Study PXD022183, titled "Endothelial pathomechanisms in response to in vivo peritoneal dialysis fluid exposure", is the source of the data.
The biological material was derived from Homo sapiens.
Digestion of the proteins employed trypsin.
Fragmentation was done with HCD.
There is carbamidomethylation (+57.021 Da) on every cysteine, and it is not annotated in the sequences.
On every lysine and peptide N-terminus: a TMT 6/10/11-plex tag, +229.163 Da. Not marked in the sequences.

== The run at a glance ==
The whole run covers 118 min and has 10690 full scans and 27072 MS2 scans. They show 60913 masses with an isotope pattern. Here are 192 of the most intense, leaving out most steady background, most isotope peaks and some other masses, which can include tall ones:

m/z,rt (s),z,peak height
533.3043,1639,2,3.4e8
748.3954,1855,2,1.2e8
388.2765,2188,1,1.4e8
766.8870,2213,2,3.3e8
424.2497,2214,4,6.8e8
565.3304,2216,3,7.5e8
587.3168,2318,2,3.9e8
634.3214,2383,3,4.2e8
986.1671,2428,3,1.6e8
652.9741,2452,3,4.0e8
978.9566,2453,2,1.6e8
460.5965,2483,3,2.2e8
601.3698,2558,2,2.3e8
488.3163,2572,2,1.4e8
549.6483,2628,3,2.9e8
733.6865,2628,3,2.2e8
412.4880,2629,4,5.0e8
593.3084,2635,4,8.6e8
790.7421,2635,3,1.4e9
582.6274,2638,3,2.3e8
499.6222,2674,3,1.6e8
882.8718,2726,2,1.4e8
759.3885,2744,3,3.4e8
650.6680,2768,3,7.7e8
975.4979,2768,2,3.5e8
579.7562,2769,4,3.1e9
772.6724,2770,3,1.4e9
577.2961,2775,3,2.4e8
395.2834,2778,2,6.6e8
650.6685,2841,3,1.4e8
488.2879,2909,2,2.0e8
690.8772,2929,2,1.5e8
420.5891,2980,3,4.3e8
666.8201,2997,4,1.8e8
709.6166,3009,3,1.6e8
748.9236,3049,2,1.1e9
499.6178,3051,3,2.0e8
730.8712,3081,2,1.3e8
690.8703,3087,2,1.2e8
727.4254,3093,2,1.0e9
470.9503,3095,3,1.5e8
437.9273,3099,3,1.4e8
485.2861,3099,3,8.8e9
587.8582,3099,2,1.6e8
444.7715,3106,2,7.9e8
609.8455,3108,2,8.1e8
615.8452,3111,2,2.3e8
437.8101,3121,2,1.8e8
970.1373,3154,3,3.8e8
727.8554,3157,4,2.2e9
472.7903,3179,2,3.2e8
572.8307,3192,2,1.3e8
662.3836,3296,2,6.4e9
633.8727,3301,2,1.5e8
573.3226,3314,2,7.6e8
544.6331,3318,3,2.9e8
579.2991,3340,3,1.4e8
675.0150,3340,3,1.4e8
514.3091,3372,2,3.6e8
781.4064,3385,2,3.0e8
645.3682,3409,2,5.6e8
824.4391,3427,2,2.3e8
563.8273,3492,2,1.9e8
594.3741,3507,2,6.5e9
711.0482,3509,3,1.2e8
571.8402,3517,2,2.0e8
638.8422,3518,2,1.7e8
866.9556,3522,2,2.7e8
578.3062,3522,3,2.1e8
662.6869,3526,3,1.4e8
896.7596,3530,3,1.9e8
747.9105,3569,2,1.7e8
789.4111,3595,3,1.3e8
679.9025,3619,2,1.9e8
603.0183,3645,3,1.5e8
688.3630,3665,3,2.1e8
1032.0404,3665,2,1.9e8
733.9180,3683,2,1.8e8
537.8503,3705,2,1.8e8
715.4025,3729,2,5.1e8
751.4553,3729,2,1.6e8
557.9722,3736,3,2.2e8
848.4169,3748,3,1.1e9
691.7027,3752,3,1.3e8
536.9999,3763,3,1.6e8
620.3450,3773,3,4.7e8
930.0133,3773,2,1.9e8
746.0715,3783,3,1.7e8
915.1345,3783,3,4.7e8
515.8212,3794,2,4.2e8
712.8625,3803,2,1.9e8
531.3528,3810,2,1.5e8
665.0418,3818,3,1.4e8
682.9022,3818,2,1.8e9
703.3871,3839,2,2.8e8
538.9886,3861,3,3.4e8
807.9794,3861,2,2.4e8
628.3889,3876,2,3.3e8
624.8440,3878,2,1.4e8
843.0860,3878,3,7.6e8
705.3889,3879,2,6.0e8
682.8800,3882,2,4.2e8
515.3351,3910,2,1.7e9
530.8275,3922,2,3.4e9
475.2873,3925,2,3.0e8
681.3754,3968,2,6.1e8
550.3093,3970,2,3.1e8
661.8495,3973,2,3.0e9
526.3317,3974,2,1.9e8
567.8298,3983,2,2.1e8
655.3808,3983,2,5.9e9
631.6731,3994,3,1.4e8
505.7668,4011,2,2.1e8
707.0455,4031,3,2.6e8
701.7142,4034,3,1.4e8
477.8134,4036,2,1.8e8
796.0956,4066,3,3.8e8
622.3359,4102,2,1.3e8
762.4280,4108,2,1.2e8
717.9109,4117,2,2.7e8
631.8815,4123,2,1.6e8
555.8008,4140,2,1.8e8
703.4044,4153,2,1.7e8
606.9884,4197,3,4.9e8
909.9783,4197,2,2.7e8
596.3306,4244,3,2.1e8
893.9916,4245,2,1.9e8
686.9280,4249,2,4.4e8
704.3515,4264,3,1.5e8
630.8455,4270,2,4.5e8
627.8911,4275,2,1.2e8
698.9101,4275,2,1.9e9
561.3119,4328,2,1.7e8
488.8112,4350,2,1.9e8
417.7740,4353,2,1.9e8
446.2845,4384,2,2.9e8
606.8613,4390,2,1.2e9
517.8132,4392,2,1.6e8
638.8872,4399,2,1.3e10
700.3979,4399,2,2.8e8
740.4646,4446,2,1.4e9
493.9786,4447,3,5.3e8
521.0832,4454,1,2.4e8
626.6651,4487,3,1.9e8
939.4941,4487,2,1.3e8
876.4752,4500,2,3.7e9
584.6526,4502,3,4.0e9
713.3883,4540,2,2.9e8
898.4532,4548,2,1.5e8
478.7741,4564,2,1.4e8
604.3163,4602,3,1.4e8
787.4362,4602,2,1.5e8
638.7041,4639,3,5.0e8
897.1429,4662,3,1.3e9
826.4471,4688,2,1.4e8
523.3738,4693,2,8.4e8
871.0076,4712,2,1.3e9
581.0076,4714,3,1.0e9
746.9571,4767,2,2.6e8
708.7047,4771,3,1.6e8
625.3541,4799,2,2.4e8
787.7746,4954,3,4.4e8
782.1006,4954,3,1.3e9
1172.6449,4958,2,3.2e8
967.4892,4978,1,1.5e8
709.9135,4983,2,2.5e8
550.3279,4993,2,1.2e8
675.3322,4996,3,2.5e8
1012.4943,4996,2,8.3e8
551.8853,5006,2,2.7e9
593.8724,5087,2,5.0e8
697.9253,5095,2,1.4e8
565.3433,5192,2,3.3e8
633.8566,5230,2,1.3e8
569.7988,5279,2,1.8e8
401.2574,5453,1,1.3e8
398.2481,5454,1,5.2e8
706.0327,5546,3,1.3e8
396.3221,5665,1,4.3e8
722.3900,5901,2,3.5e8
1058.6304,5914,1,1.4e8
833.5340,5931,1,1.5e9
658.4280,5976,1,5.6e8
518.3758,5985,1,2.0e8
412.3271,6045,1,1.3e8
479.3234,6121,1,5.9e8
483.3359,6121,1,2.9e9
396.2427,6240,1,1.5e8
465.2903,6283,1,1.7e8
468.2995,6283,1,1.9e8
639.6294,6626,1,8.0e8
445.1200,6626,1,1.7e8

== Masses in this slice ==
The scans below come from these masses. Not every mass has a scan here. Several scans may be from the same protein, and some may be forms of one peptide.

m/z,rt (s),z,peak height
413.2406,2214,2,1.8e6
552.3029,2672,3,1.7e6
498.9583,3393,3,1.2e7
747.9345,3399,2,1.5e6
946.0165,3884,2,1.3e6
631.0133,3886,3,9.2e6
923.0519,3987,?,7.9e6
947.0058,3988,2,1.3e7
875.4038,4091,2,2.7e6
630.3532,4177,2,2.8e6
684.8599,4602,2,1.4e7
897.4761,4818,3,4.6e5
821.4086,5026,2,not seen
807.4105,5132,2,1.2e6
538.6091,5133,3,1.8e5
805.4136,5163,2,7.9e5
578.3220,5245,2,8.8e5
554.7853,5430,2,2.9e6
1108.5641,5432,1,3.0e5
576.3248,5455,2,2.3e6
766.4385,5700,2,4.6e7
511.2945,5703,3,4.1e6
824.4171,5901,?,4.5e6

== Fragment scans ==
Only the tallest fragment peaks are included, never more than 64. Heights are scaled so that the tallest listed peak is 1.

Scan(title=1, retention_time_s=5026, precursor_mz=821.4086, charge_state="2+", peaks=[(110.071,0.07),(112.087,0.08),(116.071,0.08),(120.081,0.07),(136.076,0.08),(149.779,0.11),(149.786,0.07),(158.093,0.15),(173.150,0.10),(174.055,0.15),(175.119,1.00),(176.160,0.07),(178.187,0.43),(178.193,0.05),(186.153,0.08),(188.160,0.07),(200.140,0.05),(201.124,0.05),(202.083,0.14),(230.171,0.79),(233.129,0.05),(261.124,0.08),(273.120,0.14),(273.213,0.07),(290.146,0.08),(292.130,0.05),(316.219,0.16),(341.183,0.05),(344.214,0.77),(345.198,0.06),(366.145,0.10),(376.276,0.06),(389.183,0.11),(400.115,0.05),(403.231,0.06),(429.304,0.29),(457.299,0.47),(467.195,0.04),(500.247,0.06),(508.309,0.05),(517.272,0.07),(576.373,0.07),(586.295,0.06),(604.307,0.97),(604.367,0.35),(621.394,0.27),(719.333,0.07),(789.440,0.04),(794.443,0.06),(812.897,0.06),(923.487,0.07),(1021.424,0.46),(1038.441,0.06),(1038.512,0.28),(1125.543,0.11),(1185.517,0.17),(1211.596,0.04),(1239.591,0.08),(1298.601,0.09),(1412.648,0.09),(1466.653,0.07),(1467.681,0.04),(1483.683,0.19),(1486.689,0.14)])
Candidate: NIFW(diox)TDSNLDR (90%)
Peak assignments: 175.119 (y1) | 290.146 (y2) | 403.231 (y3) | 517.272 (y4) | 604.307 (y5) | 719.333 (y6) | 1038.441 (y8) | 1185.517 (y9) | 1298.601 (y10) | 344.214 (b1) | 457.299 (b2) | 604.367 (b3) | 923.487 (b5) | 1038.512 (b6) | 1125.543 (b7) | 1239.591 (b8) | 158.093 (y1-17) | 273.120 (y2-17) | 500.247 (y4-17) | 586.295 (y5-18) | 1021.424 (y8-17) | 316.219 (a1) | 429.304 (a2) | 576.373 (a3) | 1211.596 (a8) | 812.897 (parent-17(2+)) | 202.083 (internal-SN) | 366.145 (internal-FW(diox)) | 467.195 (internal-FW(diox)T) | 112.087 (immonium R-17) | 120.081 (immonium F) | 230.171 (intact tag)

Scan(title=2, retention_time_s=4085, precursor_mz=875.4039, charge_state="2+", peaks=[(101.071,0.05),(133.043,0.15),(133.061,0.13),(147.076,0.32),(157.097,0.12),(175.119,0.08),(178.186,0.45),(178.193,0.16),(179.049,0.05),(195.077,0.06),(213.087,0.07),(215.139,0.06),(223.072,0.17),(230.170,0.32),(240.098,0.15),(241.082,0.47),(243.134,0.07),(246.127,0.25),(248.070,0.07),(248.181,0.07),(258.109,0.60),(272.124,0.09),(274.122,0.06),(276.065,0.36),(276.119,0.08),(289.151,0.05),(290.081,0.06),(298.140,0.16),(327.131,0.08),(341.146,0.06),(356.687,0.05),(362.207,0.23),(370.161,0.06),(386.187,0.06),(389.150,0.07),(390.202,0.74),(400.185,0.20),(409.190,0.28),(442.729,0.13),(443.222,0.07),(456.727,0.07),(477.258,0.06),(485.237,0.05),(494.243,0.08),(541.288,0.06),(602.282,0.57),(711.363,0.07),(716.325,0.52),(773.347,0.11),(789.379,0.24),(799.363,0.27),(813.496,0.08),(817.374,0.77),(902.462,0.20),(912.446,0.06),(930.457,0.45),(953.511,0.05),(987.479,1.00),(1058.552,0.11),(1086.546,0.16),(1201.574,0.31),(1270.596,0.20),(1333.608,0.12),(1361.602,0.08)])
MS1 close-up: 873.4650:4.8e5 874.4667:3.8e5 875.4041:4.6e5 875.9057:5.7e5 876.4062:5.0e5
Candidate: CPDNTLGVDCIEQ (99%)
Peak assignments: 147.076 (y1) | 276.119 (y2) | 390.202 (b1) | 602.282 (b3) | 716.325 (b4) | 817.374 (b5) | 930.457 (b6) | 987.479 (b7) | 1086.546 (b8) | 1201.574 (b9) | 1361.602 (b10) | 258.109 (y2-18) | 799.363 (b5-18) | 912.446 (b6-18) | 362.207 (a1) | 789.379 (a5) | 902.462 (a6) | 1058.552 (a8) | 1333.608 (a10) | 157.097 (internal-GV) | 213.087 (internal-PD) | 215.139 (internal-TL) | 243.134 (internal-IE) | 246.127 (internal-CI-28) | 248.070 (internal-DC-28) | 272.124 (internal-GVD) | 274.122 (internal-CI) | 276.065 (internal-DC) | 327.131 (internal-PDN) | 389.150 (internal-DCI) | 101.071 (immonium Q) | 133.043 (immonium C(cam)) | 230.170 (intact tag)

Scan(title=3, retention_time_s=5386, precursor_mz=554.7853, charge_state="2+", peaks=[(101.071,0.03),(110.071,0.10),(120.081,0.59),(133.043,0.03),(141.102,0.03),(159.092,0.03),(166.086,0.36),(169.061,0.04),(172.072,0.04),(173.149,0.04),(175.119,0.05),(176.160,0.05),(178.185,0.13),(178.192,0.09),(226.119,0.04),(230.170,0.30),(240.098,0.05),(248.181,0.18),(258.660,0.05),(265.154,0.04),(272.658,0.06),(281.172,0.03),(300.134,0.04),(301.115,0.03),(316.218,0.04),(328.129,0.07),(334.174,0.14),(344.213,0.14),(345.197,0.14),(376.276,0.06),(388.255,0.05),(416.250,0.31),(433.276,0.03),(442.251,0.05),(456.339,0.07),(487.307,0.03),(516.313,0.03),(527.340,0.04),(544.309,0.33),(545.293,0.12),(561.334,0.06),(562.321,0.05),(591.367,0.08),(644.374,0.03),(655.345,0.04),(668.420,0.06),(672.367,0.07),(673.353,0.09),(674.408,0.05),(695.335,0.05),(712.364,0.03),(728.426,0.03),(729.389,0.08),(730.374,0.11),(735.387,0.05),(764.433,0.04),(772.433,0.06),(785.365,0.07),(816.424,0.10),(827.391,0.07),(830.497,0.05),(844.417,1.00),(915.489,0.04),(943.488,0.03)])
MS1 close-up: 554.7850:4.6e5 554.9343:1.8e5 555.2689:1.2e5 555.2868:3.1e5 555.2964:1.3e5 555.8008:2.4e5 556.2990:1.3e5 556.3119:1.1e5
Candidate: WQEGNVF (98%)
Peak assignments: 166.086 (y1) | 265.154 (y2) | 416.250 (b1) | 544.309 (b2) | 673.353 (b3) | 730.374 (b4) | 844.417 (b5) | 943.488 (b6) | 655.345 (b3-18) | 712.364 (b4-18) | 827.391 (b5-17) | 388.255 (a1) | 516.313 (a2) | 816.424 (a5) | 915.489 (a6) | 172.072 (internal-GN) | 301.115 (internal-EGN) | 101.071 (immonium Q) | 120.081 (immonium F) | 159.092 (immonium W) | 230.170 (intact tag)

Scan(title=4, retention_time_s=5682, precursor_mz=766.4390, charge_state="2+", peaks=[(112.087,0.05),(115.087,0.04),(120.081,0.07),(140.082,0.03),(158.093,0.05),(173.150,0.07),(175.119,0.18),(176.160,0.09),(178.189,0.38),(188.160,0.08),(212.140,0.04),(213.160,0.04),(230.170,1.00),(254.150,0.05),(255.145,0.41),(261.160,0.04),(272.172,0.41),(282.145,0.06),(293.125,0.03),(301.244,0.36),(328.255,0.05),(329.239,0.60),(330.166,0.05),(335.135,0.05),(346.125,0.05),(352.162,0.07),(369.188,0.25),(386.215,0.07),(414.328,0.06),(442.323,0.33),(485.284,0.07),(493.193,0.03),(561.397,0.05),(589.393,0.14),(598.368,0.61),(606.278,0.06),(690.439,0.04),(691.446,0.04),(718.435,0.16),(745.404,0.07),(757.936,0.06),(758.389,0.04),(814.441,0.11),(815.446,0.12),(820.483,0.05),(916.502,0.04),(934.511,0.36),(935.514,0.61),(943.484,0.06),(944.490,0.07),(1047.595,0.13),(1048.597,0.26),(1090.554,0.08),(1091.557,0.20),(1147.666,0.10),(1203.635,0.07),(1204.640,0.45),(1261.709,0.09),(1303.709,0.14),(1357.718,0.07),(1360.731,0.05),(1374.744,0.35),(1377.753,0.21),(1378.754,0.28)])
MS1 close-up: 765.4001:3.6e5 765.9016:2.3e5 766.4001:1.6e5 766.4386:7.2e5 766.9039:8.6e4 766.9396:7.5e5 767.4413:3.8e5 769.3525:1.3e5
Candidate: VLFETDLVNPR (99%)
Peak assignments: 175.119 (y1) | 272.172 (y2) | 386.215 (y3) | 485.284 (y4) | 598.368 (y5) | 814.441 (y7) | 943.484 (y8) | 1090.554 (y9) | 1203.635 (y10) | 329.239 (b1) | 442.323 (b2) | 589.393 (b3) | 718.435 (b4) | 934.511 (b6) | 1047.595 (b7) | 158.093 (y1-17) | 255.145 (y2-17) | 369.188 (y3-17) | 916.502 (b6-18) | 301.244 (a1) | 414.328 (a2) | 561.397 (a3) | 690.439 (a4) | 213.160 (internal-LV) | 261.160 (internal-LF) | 330.166 (internal-TDL) | 346.125 (internal-ETD) | 493.193 (internal-FETD) | 112.087 (immonium R-17) | 120.081 (immonium F) | 230.170 (intact tag) | 944.490 (y8 isotope)

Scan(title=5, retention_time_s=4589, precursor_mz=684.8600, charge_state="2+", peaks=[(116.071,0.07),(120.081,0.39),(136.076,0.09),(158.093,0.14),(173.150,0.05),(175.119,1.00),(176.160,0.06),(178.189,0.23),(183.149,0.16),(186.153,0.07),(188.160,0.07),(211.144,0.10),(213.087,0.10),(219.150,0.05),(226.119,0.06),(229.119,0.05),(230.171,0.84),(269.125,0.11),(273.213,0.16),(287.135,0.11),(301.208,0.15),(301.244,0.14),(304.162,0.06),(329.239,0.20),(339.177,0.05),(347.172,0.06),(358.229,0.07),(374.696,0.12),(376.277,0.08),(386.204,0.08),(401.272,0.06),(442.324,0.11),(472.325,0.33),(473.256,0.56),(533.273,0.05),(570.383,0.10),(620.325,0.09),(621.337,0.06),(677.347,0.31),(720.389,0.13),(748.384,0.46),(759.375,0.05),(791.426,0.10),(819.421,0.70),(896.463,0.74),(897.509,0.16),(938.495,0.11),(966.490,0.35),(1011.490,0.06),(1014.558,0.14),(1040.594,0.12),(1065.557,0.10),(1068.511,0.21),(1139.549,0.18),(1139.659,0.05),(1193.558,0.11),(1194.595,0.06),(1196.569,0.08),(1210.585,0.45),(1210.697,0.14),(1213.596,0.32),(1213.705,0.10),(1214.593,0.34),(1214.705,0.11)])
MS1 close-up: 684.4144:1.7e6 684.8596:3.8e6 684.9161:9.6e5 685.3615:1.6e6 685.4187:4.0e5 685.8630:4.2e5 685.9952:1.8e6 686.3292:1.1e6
Candidate: AGDFGAAFVER (99%)
Peak assignments: 175.119 (y1) | 304.162 (y2) | 621.337 (y5) | 896.463 (y8) | 1011.490 (y9) | 1068.511 (y10) | 301.208 (b1) | 358.229 (b2) | 473.256 (b3) | 620.325 (b4) | 677.347 (b5) | 748.384 (b6) | 819.421 (b7) | 966.490 (b8) | 1065.557 (b9) | 1194.595 (b10) | 158.093 (y1-17) | 287.135 (y2-17) | 386.204 (y3-17) | 533.273 (y4-17) | 273.213 (a1) | 720.389 (a6) | 791.426 (a7) | 938.495 (a8) | 229.119 (internal-VE) | 347.172 (internal-FGAA) | 120.081 (immonium F) | 230.171 (intact tag)

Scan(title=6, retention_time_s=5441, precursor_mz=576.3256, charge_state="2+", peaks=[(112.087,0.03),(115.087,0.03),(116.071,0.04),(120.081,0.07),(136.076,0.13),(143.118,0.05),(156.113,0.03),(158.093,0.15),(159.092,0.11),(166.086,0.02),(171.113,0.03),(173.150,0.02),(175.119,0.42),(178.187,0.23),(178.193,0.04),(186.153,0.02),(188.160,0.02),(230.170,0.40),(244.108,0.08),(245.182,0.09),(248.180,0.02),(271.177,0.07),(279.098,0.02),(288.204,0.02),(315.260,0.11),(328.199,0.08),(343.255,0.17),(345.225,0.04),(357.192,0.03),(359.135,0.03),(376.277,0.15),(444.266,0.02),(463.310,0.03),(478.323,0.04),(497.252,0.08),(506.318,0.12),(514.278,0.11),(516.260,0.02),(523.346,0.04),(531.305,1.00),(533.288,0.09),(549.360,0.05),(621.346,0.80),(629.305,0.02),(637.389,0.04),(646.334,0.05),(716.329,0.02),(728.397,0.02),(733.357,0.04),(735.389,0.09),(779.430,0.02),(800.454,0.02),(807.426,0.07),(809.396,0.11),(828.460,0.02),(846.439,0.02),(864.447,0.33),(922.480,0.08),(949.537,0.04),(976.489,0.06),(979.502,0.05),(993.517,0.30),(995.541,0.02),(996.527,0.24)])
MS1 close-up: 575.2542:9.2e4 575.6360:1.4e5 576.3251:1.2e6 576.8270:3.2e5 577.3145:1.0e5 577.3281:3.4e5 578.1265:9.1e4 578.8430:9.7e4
Candidate: LYDWGLR (99%)
Peak assignments: 175.119 (y1) | 288.204 (y2) | 345.225 (y3) | 531.305 (y4) | 646.334 (y5) | 809.396 (y6) | 343.255 (b1) | 506.318 (b2) | 621.346 (b3) | 807.426 (b4) | 864.447 (b5) | 158.093 (y1-17) | 271.177 (y2-17) | 328.199 (y3-17) | 514.278 (y4-17) | 629.305 (y5-17) | 846.439 (b5-18) | 315.260 (a1) | 478.323 (a2) | 779.430 (a4) | 143.118 (internal-GL-28) | 171.113 (internal-GL) | 244.108 (internal-WG) | 279.098 (internal-YD) | 357.192 (internal-WGL) | 359.135 (internal-DWG) | 112.087 (immonium R-17) | 136.076 (immonium Y) | 159.092 (immonium W) | 230.170 (intact tag)

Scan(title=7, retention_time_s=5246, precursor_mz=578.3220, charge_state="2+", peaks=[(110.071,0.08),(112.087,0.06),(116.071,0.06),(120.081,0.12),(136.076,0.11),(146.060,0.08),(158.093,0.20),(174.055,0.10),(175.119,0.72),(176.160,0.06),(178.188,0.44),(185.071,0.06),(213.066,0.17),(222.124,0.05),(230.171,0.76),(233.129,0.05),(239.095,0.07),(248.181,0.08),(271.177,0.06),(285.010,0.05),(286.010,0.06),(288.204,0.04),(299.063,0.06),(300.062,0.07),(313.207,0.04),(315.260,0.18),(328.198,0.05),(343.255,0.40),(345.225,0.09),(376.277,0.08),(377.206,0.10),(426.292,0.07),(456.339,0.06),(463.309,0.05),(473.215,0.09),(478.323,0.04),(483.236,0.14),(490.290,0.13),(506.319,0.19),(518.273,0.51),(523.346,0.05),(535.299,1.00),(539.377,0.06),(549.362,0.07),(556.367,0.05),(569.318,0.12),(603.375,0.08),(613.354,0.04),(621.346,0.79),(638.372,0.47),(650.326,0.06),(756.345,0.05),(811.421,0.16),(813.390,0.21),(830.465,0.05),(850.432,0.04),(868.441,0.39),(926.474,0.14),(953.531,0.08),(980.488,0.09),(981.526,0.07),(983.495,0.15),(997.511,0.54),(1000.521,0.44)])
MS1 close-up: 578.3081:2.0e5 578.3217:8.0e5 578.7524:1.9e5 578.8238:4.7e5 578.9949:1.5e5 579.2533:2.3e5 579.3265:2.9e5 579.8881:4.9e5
Relative to scan 6, this peptide measures about 3.99 Da heavier. Recurring here: that scan's b1, b2, b3, y1, y2 and y3. Moved by the same mass: scan 6's b4 to 811.421, b5 to 868.441, y4 to 535.299, y5 to 650.326, y6 to 813.390.
Candidate: LYDW(kyn)GLR (90%)
Peak assignments: 175.119 (y1) | 288.204 (y2) | 345.225 (y3) | 535.299 (y4) | 650.326 (y5) | 813.390 (y6) | 343.255 (b1) | 506.319 (b2) | 621.346 (b3) | 811.421 (b4) | 868.441 (b5) | 981.526 (b6) | 158.093 (y1-17) | 271.177 (y2-17) | 328.198 (y3-17) | 518.273 (y4-17) | 850.432 (b5-18) | 315.260 (a1) | 478.323 (a2) | 953.531 (a6) | 569.318 (parent-18(2+)) | 112.087 (immonium R-17) | 136.076 (immonium Y) | 230.171 (intact tag)

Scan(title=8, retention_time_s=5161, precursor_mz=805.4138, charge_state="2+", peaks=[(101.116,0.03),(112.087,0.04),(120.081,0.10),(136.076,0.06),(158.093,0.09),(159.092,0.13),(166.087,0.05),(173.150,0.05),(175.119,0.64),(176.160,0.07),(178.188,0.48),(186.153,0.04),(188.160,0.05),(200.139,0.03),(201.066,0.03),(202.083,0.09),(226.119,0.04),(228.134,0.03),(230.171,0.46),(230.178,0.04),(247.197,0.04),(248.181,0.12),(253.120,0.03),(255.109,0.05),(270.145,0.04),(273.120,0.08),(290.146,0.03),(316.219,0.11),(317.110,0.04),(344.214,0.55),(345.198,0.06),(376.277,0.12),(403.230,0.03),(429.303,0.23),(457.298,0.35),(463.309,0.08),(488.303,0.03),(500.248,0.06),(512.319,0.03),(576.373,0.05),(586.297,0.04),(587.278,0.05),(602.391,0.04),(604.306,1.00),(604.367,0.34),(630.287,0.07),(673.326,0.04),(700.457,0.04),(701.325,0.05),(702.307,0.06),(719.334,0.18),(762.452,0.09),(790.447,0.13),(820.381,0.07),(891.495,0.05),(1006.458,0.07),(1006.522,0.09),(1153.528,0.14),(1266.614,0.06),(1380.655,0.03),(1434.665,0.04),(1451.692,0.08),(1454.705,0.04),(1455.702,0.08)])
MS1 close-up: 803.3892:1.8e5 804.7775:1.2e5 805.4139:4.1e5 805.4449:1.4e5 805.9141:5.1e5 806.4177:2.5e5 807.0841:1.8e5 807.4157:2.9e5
Relative to scan 1, the neutral mass is about 31.99 Da lighter. Shared peaks include scan 1's b1, b2, b3, y1, y2, y3, y5 and y6. Moved by the same mass: that scan's b5 to 891.495, b6 to 1006.522, y8 to 1006.458, y9 to 1153.528, y10 to 1266.614.
Candidate: NIFWTDSNLDR (99%)
Peak assignments: 175.119 (y1) | 290.146 (y2) | 403.230 (y3) | 604.306 (y5) | 719.334 (y6) | 820.381 (y7) | 1006.458 (y8) | 1153.528 (y9) | 1266.614 (y10) | 344.214 (b1) | 457.298 (b2) | 604.367 (b3) | 790.447 (b4) | 891.495 (b5) | 1006.522 (b6) | 158.093 (y1-17) | 273.120 (y2-17) | 500.248 (y4-17) | 586.297 (y5-18) | 587.278 (y5-17) | 701.325 (y6-18) | 702.307 (y6-17) | 316.219 (a1) | 429.303 (a2) | 576.373 (a3) | 762.452 (a4) | 200.139 (internal-NL-28) | 202.083 (internal-SN) | 228.134 (internal-NL) | 317.110 (internal-DSN) | 112.087 (immonium R-17) | 120.081 (immonium F) | 159.092 (immonium W) | 230.171 (intact tag)

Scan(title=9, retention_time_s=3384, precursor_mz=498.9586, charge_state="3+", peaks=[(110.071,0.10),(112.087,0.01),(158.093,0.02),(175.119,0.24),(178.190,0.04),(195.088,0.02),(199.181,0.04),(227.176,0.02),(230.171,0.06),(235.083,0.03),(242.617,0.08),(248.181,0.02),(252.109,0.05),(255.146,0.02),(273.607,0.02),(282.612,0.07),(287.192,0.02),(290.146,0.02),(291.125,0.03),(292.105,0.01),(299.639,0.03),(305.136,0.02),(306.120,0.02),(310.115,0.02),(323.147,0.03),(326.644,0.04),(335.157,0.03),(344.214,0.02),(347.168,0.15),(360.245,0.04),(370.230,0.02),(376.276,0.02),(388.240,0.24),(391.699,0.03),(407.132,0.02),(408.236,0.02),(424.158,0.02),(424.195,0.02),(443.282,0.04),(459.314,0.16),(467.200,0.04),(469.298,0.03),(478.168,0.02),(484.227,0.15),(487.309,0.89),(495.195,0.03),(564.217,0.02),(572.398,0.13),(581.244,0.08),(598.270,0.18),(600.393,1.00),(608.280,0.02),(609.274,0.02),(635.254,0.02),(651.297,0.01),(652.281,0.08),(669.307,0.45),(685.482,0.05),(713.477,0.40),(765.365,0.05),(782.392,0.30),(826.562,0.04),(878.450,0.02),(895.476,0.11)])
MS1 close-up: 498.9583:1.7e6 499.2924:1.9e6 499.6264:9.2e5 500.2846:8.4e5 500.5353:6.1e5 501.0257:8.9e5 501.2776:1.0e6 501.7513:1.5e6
Candidate: GTVIIIANHGDR (99%)
Peak assignments: 175.119 (y1) | 290.146 (y2) | 347.168 (y3) | 484.227 (y4) | 242.617 (y4(2+)) | 598.270 (y5) | 299.639 (y5(2+)) | 669.307 (y6) | 335.157 (y6(2+)) | 782.392 (y7) | 391.699 (y7(2+)) | 895.476 (y8) | 287.192 (b1) | 388.240 (b2) | 487.309 (b3) | 600.393 (b4) | 713.477 (b5) | 826.562 (b6) | 158.093 (y1-17) | 467.200 (y4-17) | 581.244 (y5-17) | 291.125 (y5-17(2+)) | 651.297 (y6-18) | 652.281 (y6-17) | 326.644 (y6-17(2+)) | 765.365 (y7-17) | 878.450 (y8-17) | 370.230 (b2-18) | 469.298 (b3-18) | 360.245 (a2) | 459.314 (a3) | 572.398 (a4) | 685.482 (a5) | 195.088 (internal-HG) | 199.181 (internal-II-28) | 227.176 (internal-II) | 252.109 (internal-NH) | 310.115 (internal-HGD) | 323.147 (internal-ANH) | 424.158 (internal-NHGD) | 110.071 (immonium H) | 112.087 (immonium R-17) | 230.171 (intact tag)

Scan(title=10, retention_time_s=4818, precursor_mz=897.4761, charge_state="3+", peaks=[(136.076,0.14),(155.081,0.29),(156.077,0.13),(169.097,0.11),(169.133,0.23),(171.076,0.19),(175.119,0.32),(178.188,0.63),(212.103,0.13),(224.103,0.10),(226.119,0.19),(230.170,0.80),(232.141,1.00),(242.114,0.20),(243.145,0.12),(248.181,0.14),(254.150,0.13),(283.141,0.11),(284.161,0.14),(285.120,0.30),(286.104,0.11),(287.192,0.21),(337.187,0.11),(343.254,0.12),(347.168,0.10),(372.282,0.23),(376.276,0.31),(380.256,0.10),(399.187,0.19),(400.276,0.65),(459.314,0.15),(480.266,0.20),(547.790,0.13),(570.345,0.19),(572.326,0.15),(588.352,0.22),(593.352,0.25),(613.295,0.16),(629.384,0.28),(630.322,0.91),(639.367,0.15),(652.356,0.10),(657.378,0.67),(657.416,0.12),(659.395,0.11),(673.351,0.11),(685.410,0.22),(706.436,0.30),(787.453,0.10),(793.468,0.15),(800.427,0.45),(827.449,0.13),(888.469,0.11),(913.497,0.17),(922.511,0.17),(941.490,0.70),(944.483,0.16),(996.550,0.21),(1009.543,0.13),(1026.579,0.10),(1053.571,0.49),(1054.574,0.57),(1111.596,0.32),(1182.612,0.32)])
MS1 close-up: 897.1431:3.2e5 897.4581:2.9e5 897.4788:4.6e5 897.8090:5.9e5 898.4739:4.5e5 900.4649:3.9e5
Candidate: no peptide assigned

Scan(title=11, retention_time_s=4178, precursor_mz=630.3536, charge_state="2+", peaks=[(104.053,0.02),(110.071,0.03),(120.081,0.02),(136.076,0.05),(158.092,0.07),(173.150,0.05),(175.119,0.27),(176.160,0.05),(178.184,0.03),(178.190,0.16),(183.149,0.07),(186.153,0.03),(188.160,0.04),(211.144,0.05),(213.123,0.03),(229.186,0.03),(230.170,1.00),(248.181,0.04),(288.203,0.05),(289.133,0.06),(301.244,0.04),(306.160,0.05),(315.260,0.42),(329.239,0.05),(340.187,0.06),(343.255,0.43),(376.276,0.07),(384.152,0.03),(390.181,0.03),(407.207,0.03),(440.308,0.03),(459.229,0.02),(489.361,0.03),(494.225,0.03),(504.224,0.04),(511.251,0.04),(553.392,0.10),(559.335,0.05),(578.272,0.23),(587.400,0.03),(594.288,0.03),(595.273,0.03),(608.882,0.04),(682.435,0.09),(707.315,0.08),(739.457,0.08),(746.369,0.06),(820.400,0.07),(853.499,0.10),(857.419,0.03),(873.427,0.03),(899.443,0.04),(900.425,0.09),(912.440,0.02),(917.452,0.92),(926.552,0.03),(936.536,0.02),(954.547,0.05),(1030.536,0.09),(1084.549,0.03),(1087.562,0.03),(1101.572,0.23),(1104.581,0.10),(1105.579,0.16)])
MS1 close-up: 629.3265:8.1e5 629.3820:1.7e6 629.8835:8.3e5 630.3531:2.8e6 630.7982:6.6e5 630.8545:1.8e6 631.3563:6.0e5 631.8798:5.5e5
Candidate: LPLEGNTMR (99%)
Peak assignments: 175.119 (y1) | 306.160 (y2) | 407.207 (y3) | 578.272 (y5) | 707.315 (y6) | 820.400 (y7) | 917.452 (y8) | 459.229 (y8(2+)) | 343.255 (b1) | 440.308 (b2) | 553.392 (b3) | 682.435 (b4) | 739.457 (b5) | 853.499 (b6) | 954.547 (b7) | 158.092 (y1-17) | 289.133 (y2-17) | 390.181 (y3-17) | 504.224 (y4-17) | 899.443 (y8-18) | 900.425 (y8-17) | 936.536 (b7-18) | 315.260 (a1) | 926.552 (a7) | 183.149 (internal-PL-28) | 211.144 (internal-PL) | 340.187 (internal-PLE) | 511.251 (internal-PLEGN) | 104.053 (immonium M) | 230.170 (intact tag)

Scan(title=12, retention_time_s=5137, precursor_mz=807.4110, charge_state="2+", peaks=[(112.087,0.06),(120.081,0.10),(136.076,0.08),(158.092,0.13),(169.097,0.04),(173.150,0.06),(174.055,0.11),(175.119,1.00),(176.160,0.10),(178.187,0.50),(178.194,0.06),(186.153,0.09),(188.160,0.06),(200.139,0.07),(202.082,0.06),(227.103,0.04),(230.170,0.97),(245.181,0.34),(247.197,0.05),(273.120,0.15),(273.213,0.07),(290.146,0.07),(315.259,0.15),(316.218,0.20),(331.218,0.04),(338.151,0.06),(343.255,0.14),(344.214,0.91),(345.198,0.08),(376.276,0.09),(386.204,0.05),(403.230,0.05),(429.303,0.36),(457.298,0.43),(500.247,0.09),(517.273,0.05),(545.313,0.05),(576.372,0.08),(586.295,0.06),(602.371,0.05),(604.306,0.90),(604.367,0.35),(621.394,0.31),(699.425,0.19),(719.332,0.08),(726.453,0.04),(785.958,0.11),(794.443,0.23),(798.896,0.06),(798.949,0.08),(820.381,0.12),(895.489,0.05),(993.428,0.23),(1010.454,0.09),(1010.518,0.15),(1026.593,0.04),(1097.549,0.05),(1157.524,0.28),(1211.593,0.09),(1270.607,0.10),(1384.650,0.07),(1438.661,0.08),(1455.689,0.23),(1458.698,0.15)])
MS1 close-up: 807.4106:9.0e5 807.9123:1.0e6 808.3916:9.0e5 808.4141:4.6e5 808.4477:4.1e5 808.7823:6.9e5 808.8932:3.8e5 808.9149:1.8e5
Relative to scan 8, the neutral mass is about 3.99 Da heavier. Recurring here: scan 8's b2, b3, y1, y2, y3, y5, y6 and y7. Moved by the same mass: scan 8's b4 to 794.443, b5 to 895.489, b6 to 1010.518, y8 to 1010.454, y9 to 1157.524.
Candidate: NIFW(kyn)TDSNLDR (90%)
Peak assignments: 175.119 (y1) | 290.146 (y2) | 403.230 (y3) | 517.273 (y4) | 604.306 (y5) | 719.332 (y6) | 820.381 (y7) | 1010.454 (y8) | 1157.524 (y9) | 1270.607 (y10) | 344.214 (b1) | 457.298 (b2) | 604.367 (b3) | 794.443 (b4) | 895.489 (b5) | 1010.518 (b6) | 1097.549 (b7) | 1211.593 (b8) | 158.092 (y1-17) | 273.120 (y2-17) | 386.204 (y3-17) | 500.247 (y4-17) | 586.295 (y5-18) | 993.428 (y8-17) | 316.218 (a1) | 429.303 (a2) | 576.372 (a3) | 798.896 (parent-17(2+)) | 202.082 (internal-SN) | 338.151 (internal-FW(kyn)) | 112.087 (immonium R-17) | 120.081 (immonium F) | 230.170 (intact tag)

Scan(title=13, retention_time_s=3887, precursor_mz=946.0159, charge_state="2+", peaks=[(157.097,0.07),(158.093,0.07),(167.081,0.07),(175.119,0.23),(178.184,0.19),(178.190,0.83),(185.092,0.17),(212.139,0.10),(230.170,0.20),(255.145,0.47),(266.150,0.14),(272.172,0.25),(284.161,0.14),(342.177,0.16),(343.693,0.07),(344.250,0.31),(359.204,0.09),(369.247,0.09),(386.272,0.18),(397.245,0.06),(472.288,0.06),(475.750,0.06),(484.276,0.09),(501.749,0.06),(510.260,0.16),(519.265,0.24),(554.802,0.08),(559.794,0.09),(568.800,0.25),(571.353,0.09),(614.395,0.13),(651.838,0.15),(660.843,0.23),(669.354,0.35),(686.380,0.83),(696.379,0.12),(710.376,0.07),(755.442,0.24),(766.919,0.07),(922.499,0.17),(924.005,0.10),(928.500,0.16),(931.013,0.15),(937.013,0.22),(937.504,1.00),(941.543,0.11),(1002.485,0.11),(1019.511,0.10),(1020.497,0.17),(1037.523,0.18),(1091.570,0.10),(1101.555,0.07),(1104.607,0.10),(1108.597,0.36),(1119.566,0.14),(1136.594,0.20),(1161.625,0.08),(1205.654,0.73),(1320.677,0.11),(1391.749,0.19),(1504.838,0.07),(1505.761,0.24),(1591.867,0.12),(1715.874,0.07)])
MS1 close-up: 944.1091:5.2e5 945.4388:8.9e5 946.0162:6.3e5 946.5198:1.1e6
Candidate: RGGADTYSVPSVLSPR (99%)
Peak assignments: 175.119 (y1) | 272.172 (y2) | 359.204 (y3) | 472.288 (y4) | 755.442 (y7) | 941.543 (y9) | 1104.607 (y10) | 1205.654 (y11) | 1505.761 (y15) | 386.272 (b1) | 571.353 (b4) | 686.380 (b5) | 1037.523 (b8) | 519.265 (b8(2+)) | 1136.594 (b9) | 568.800 (b9(2+)) | 1320.677 (b11) | 660.843 (b11(2+)) | 710.376 (b12(2+)) | 766.919 (b13(2+)) | 158.093 (y1-17) | 255.145 (y2-17) | 342.177 (y3-17) | 669.354 (b5-17) | 1019.511 (b8-18) | 1020.497 (b8-17) | 510.260 (b8-18(2+)) | 1119.566 (b9-17) | 559.794 (b9-18(2+)) | 651.838 (b11-18(2+)) | 1108.597 (a9) | 937.013 (parent-18(2+)) | 937.504 (parent-17(2+)) | 157.097 (internal-PS-28) | 167.081 (internal-PS-18) | 185.092 (internal-PS) | 266.150 (internal-SVP-18) | 284.161 (internal-SVP) | 397.245 (internal-PSVL) | 484.276 (internal-PSVLS) | 230.170 (intact tag)

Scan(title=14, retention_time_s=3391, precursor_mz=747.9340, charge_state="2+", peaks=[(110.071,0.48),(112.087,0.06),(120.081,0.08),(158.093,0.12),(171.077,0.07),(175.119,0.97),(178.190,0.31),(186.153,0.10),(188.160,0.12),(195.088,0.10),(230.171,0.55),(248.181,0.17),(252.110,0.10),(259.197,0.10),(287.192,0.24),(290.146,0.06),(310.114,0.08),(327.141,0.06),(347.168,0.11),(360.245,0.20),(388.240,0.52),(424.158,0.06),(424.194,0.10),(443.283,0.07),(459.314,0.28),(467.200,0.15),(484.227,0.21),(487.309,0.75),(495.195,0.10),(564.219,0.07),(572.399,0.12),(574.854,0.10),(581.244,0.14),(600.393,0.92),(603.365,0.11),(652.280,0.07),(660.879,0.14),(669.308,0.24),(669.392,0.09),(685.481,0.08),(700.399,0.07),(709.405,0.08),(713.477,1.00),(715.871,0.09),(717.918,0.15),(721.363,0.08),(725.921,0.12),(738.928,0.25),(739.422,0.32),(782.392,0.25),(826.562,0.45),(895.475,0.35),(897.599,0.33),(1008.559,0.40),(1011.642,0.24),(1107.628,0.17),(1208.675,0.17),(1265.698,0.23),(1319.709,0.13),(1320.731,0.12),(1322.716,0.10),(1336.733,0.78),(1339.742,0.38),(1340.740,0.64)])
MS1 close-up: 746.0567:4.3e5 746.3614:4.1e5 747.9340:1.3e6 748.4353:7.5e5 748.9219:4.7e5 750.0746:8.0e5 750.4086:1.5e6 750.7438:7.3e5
Same neutral mass as scan 9, at another charge and at about the same time. The peaks in common include scan 9's b6, y1, y2, y3, y4, y6, y7 and y8.
Candidate: GTVIIIANHGDR (99%)
Peak assignments: 175.119 (y1) | 290.146 (y2) | 347.168 (y3) | 484.227 (y4) | 669.308 (y6) | 782.392 (y7) | 895.475 (y8) | 1008.559 (y9) | 1107.628 (y10) | 1208.675 (y11) | 287.192 (b1) | 388.240 (b2) | 487.309 (b3) | 600.393 (b4) | 713.477 (b5) | 826.562 (b6) | 897.599 (b7) | 1011.642 (b8) | 574.854 (b9(2+)) | 603.365 (b10(2+)) | 660.879 (b11(2+)) | 158.093 (y1-17) | 467.200 (y4-17) | 581.244 (y5-17) | 652.280 (y6-17) | 259.197 (a1) | 360.245 (a2) | 459.314 (a3) | 572.399 (a4) | 685.481 (a5) | 738.928 (parent-18(2+)) | 739.422 (parent-17(2+)) | 195.088 (internal-HG) | 252.110 (internal-NH) | 310.114 (internal-HGD) | 424.158 (internal-NHGD) | 110.071 (immonium H) | 112.087 (immonium R-17) | 230.171 (intact tag)

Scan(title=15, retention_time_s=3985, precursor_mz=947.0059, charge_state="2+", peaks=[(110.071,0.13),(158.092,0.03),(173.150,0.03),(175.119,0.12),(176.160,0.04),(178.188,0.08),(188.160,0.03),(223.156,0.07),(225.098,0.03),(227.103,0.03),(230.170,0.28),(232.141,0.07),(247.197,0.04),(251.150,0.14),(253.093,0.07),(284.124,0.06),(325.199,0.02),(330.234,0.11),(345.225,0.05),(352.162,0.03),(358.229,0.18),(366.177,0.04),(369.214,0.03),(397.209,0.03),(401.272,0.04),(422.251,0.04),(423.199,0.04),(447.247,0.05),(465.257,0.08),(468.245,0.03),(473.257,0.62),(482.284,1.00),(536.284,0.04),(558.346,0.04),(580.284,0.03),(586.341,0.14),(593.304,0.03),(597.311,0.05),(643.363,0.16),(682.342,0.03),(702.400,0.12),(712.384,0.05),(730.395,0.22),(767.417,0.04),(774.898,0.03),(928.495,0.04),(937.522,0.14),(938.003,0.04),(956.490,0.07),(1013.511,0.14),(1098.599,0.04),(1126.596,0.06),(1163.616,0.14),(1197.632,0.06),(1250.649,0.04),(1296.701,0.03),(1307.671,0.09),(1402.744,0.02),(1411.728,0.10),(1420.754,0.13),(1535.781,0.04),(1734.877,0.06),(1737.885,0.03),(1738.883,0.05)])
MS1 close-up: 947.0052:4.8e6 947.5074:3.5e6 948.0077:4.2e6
Candidate: QDLGSPEGIAVDHLGR (99%)
Peak assignments: 175.119 (y1) | 232.141 (y2) | 345.225 (y3) | 482.284 (y4) | 597.311 (y5) | 767.417 (y7) | 937.522 (y9) | 1163.616 (y11) | 1250.649 (y12) | 1307.671 (y13) | 1420.754 (y14) | 1535.781 (y15) | 358.229 (b1) | 473.257 (b2) | 586.341 (b3) | 643.363 (b4) | 730.395 (b5) | 956.490 (b7) | 1013.511 (b8) | 1126.596 (b9) | 1197.632 (b10) | 1296.701 (b11) | 1411.728 (b12) | 774.898 (b13(2+)) | 158.092 (y1-17) | 465.257 (y4-17) | 580.284 (y5-17) | 1402.744 (y14-18) | 712.384 (b5-18) | 330.234 (a1) | 558.346 (a3) | 702.400 (a5) | 928.495 (a7) | 1098.599 (a9) | 938.003 (parent-18(2+)) | 223.156 (internal-HL-28) | 225.098 (internal-DH-28) | 227.103 (internal-PE) | 251.150 (internal-HL) | 253.093 (internal-DH) | 284.124 (internal-PEG) | 352.162 (internal-VDH) | 366.177 (internal-DHL) | 397.209 (internal-PEGI) | 423.199 (internal-AVDH) | 468.245 (internal-PEGIA) | 110.071 (immonium H) | 230.170 (intact tag)

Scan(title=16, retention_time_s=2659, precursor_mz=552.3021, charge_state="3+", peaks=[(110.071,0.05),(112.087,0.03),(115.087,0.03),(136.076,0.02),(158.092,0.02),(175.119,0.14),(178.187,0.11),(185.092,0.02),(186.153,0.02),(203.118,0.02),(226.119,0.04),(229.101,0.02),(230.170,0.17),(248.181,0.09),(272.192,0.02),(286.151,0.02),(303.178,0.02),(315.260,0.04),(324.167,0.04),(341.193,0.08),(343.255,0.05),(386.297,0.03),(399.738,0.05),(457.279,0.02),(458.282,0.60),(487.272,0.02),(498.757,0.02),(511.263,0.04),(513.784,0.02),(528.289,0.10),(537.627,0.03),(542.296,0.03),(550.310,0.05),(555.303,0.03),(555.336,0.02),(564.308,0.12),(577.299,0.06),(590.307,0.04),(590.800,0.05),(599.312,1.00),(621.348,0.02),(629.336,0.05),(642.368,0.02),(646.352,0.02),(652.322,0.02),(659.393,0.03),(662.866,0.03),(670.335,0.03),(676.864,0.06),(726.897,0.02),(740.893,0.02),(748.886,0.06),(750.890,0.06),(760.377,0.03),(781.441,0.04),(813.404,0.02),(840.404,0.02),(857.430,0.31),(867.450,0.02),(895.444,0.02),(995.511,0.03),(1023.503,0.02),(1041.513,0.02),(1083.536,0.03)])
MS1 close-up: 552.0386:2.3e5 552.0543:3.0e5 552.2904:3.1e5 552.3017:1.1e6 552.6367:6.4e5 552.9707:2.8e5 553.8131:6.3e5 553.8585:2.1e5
Candidate: IDPSRPMTPQQR (99%)
Peak assignments: 175.119 (y1) | 303.178 (y2) | 528.289 (y4) | 629.336 (y5) | 760.377 (y6) | 857.430 (y7) | 599.312 (y10(2+)) | 343.255 (b1) | 458.282 (b2) | 555.336 (b3) | 642.368 (b4) | 399.738 (b5(2+)) | 513.784 (b7(2+)) | 564.308 (b8(2+)) | 676.864 (b10(2+)) | 740.893 (b11(2+)) | 158.092 (y1-17) | 286.151 (y2-17) | 511.263 (y4-17) | 840.404 (y7-17) | 498.757 (y8-17(2+)) | 1083.536 (y9-17) | 590.307 (y10-18(2+)) | 590.800 (y10-17(2+)) | 781.441 (b5-17) | 555.303 (b8-18(2+)) | 315.260 (a1) | 185.092 (internal-PS) | 226.119 (internal-PQ) | 229.101 (internal-PM) | 341.193 (internal-PSR) | 670.335 (internal-PSRPMT) | 112.087 (immonium R-17) | 230.170 (intact tag)

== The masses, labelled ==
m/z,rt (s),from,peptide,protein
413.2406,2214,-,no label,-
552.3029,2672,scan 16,IDPSRPMTPQQR,AEBP1
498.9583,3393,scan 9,GTVIIIANHGDR,UGP2
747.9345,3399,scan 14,GTVIIIANHGDR,UGP2
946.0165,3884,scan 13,RGGADTYSVPSVLSPR,NID1
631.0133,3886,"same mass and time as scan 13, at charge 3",RGGADTYSVPSVLSPR,NID1
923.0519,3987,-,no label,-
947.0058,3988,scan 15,QDLGSPEGIAVDHLGR,NID1
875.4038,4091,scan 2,CPDNTLGVDCIEQ,NID1
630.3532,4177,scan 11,LPLEGNTMR,NID1
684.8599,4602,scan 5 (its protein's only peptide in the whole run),AGDFGAAFVER,OPLAH (rests on one peptide)
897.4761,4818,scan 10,no label,-
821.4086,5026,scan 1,NIFW(diox)TDSNLDR,NID1
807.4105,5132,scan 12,NIFW(kyn)TDSNLDR,NID1
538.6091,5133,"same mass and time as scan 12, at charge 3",NIFW(kyn)TDSNLDR,NID1
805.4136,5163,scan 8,NIFWTDSNLDR,NID1
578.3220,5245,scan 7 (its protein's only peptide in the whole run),LYDW(kyn)GLR,APOO (rests on one peptide)
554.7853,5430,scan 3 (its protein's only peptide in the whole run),WQEGNVF,IGHG4 (rests on one peptide)
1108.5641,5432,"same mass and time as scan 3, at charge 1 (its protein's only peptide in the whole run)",WQEGNVF,IGHG4 (rests on one peptide)
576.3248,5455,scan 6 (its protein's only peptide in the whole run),LYDWGLR,APOO (rests on one peptide)
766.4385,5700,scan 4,VLFETDLVNPR,NID1
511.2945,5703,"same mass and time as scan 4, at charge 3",VLFETDLVNPR,NID1
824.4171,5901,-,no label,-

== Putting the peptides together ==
- Scans 1, 2, 4, 8, 11, 12, 13 and 15: 6 peptides of Nidogen-1 (NID1, P14543). These scans cover residues 320-335, 957-965, 1018-1044, 1057-1067 and 1234-1246 of its 1247 residues.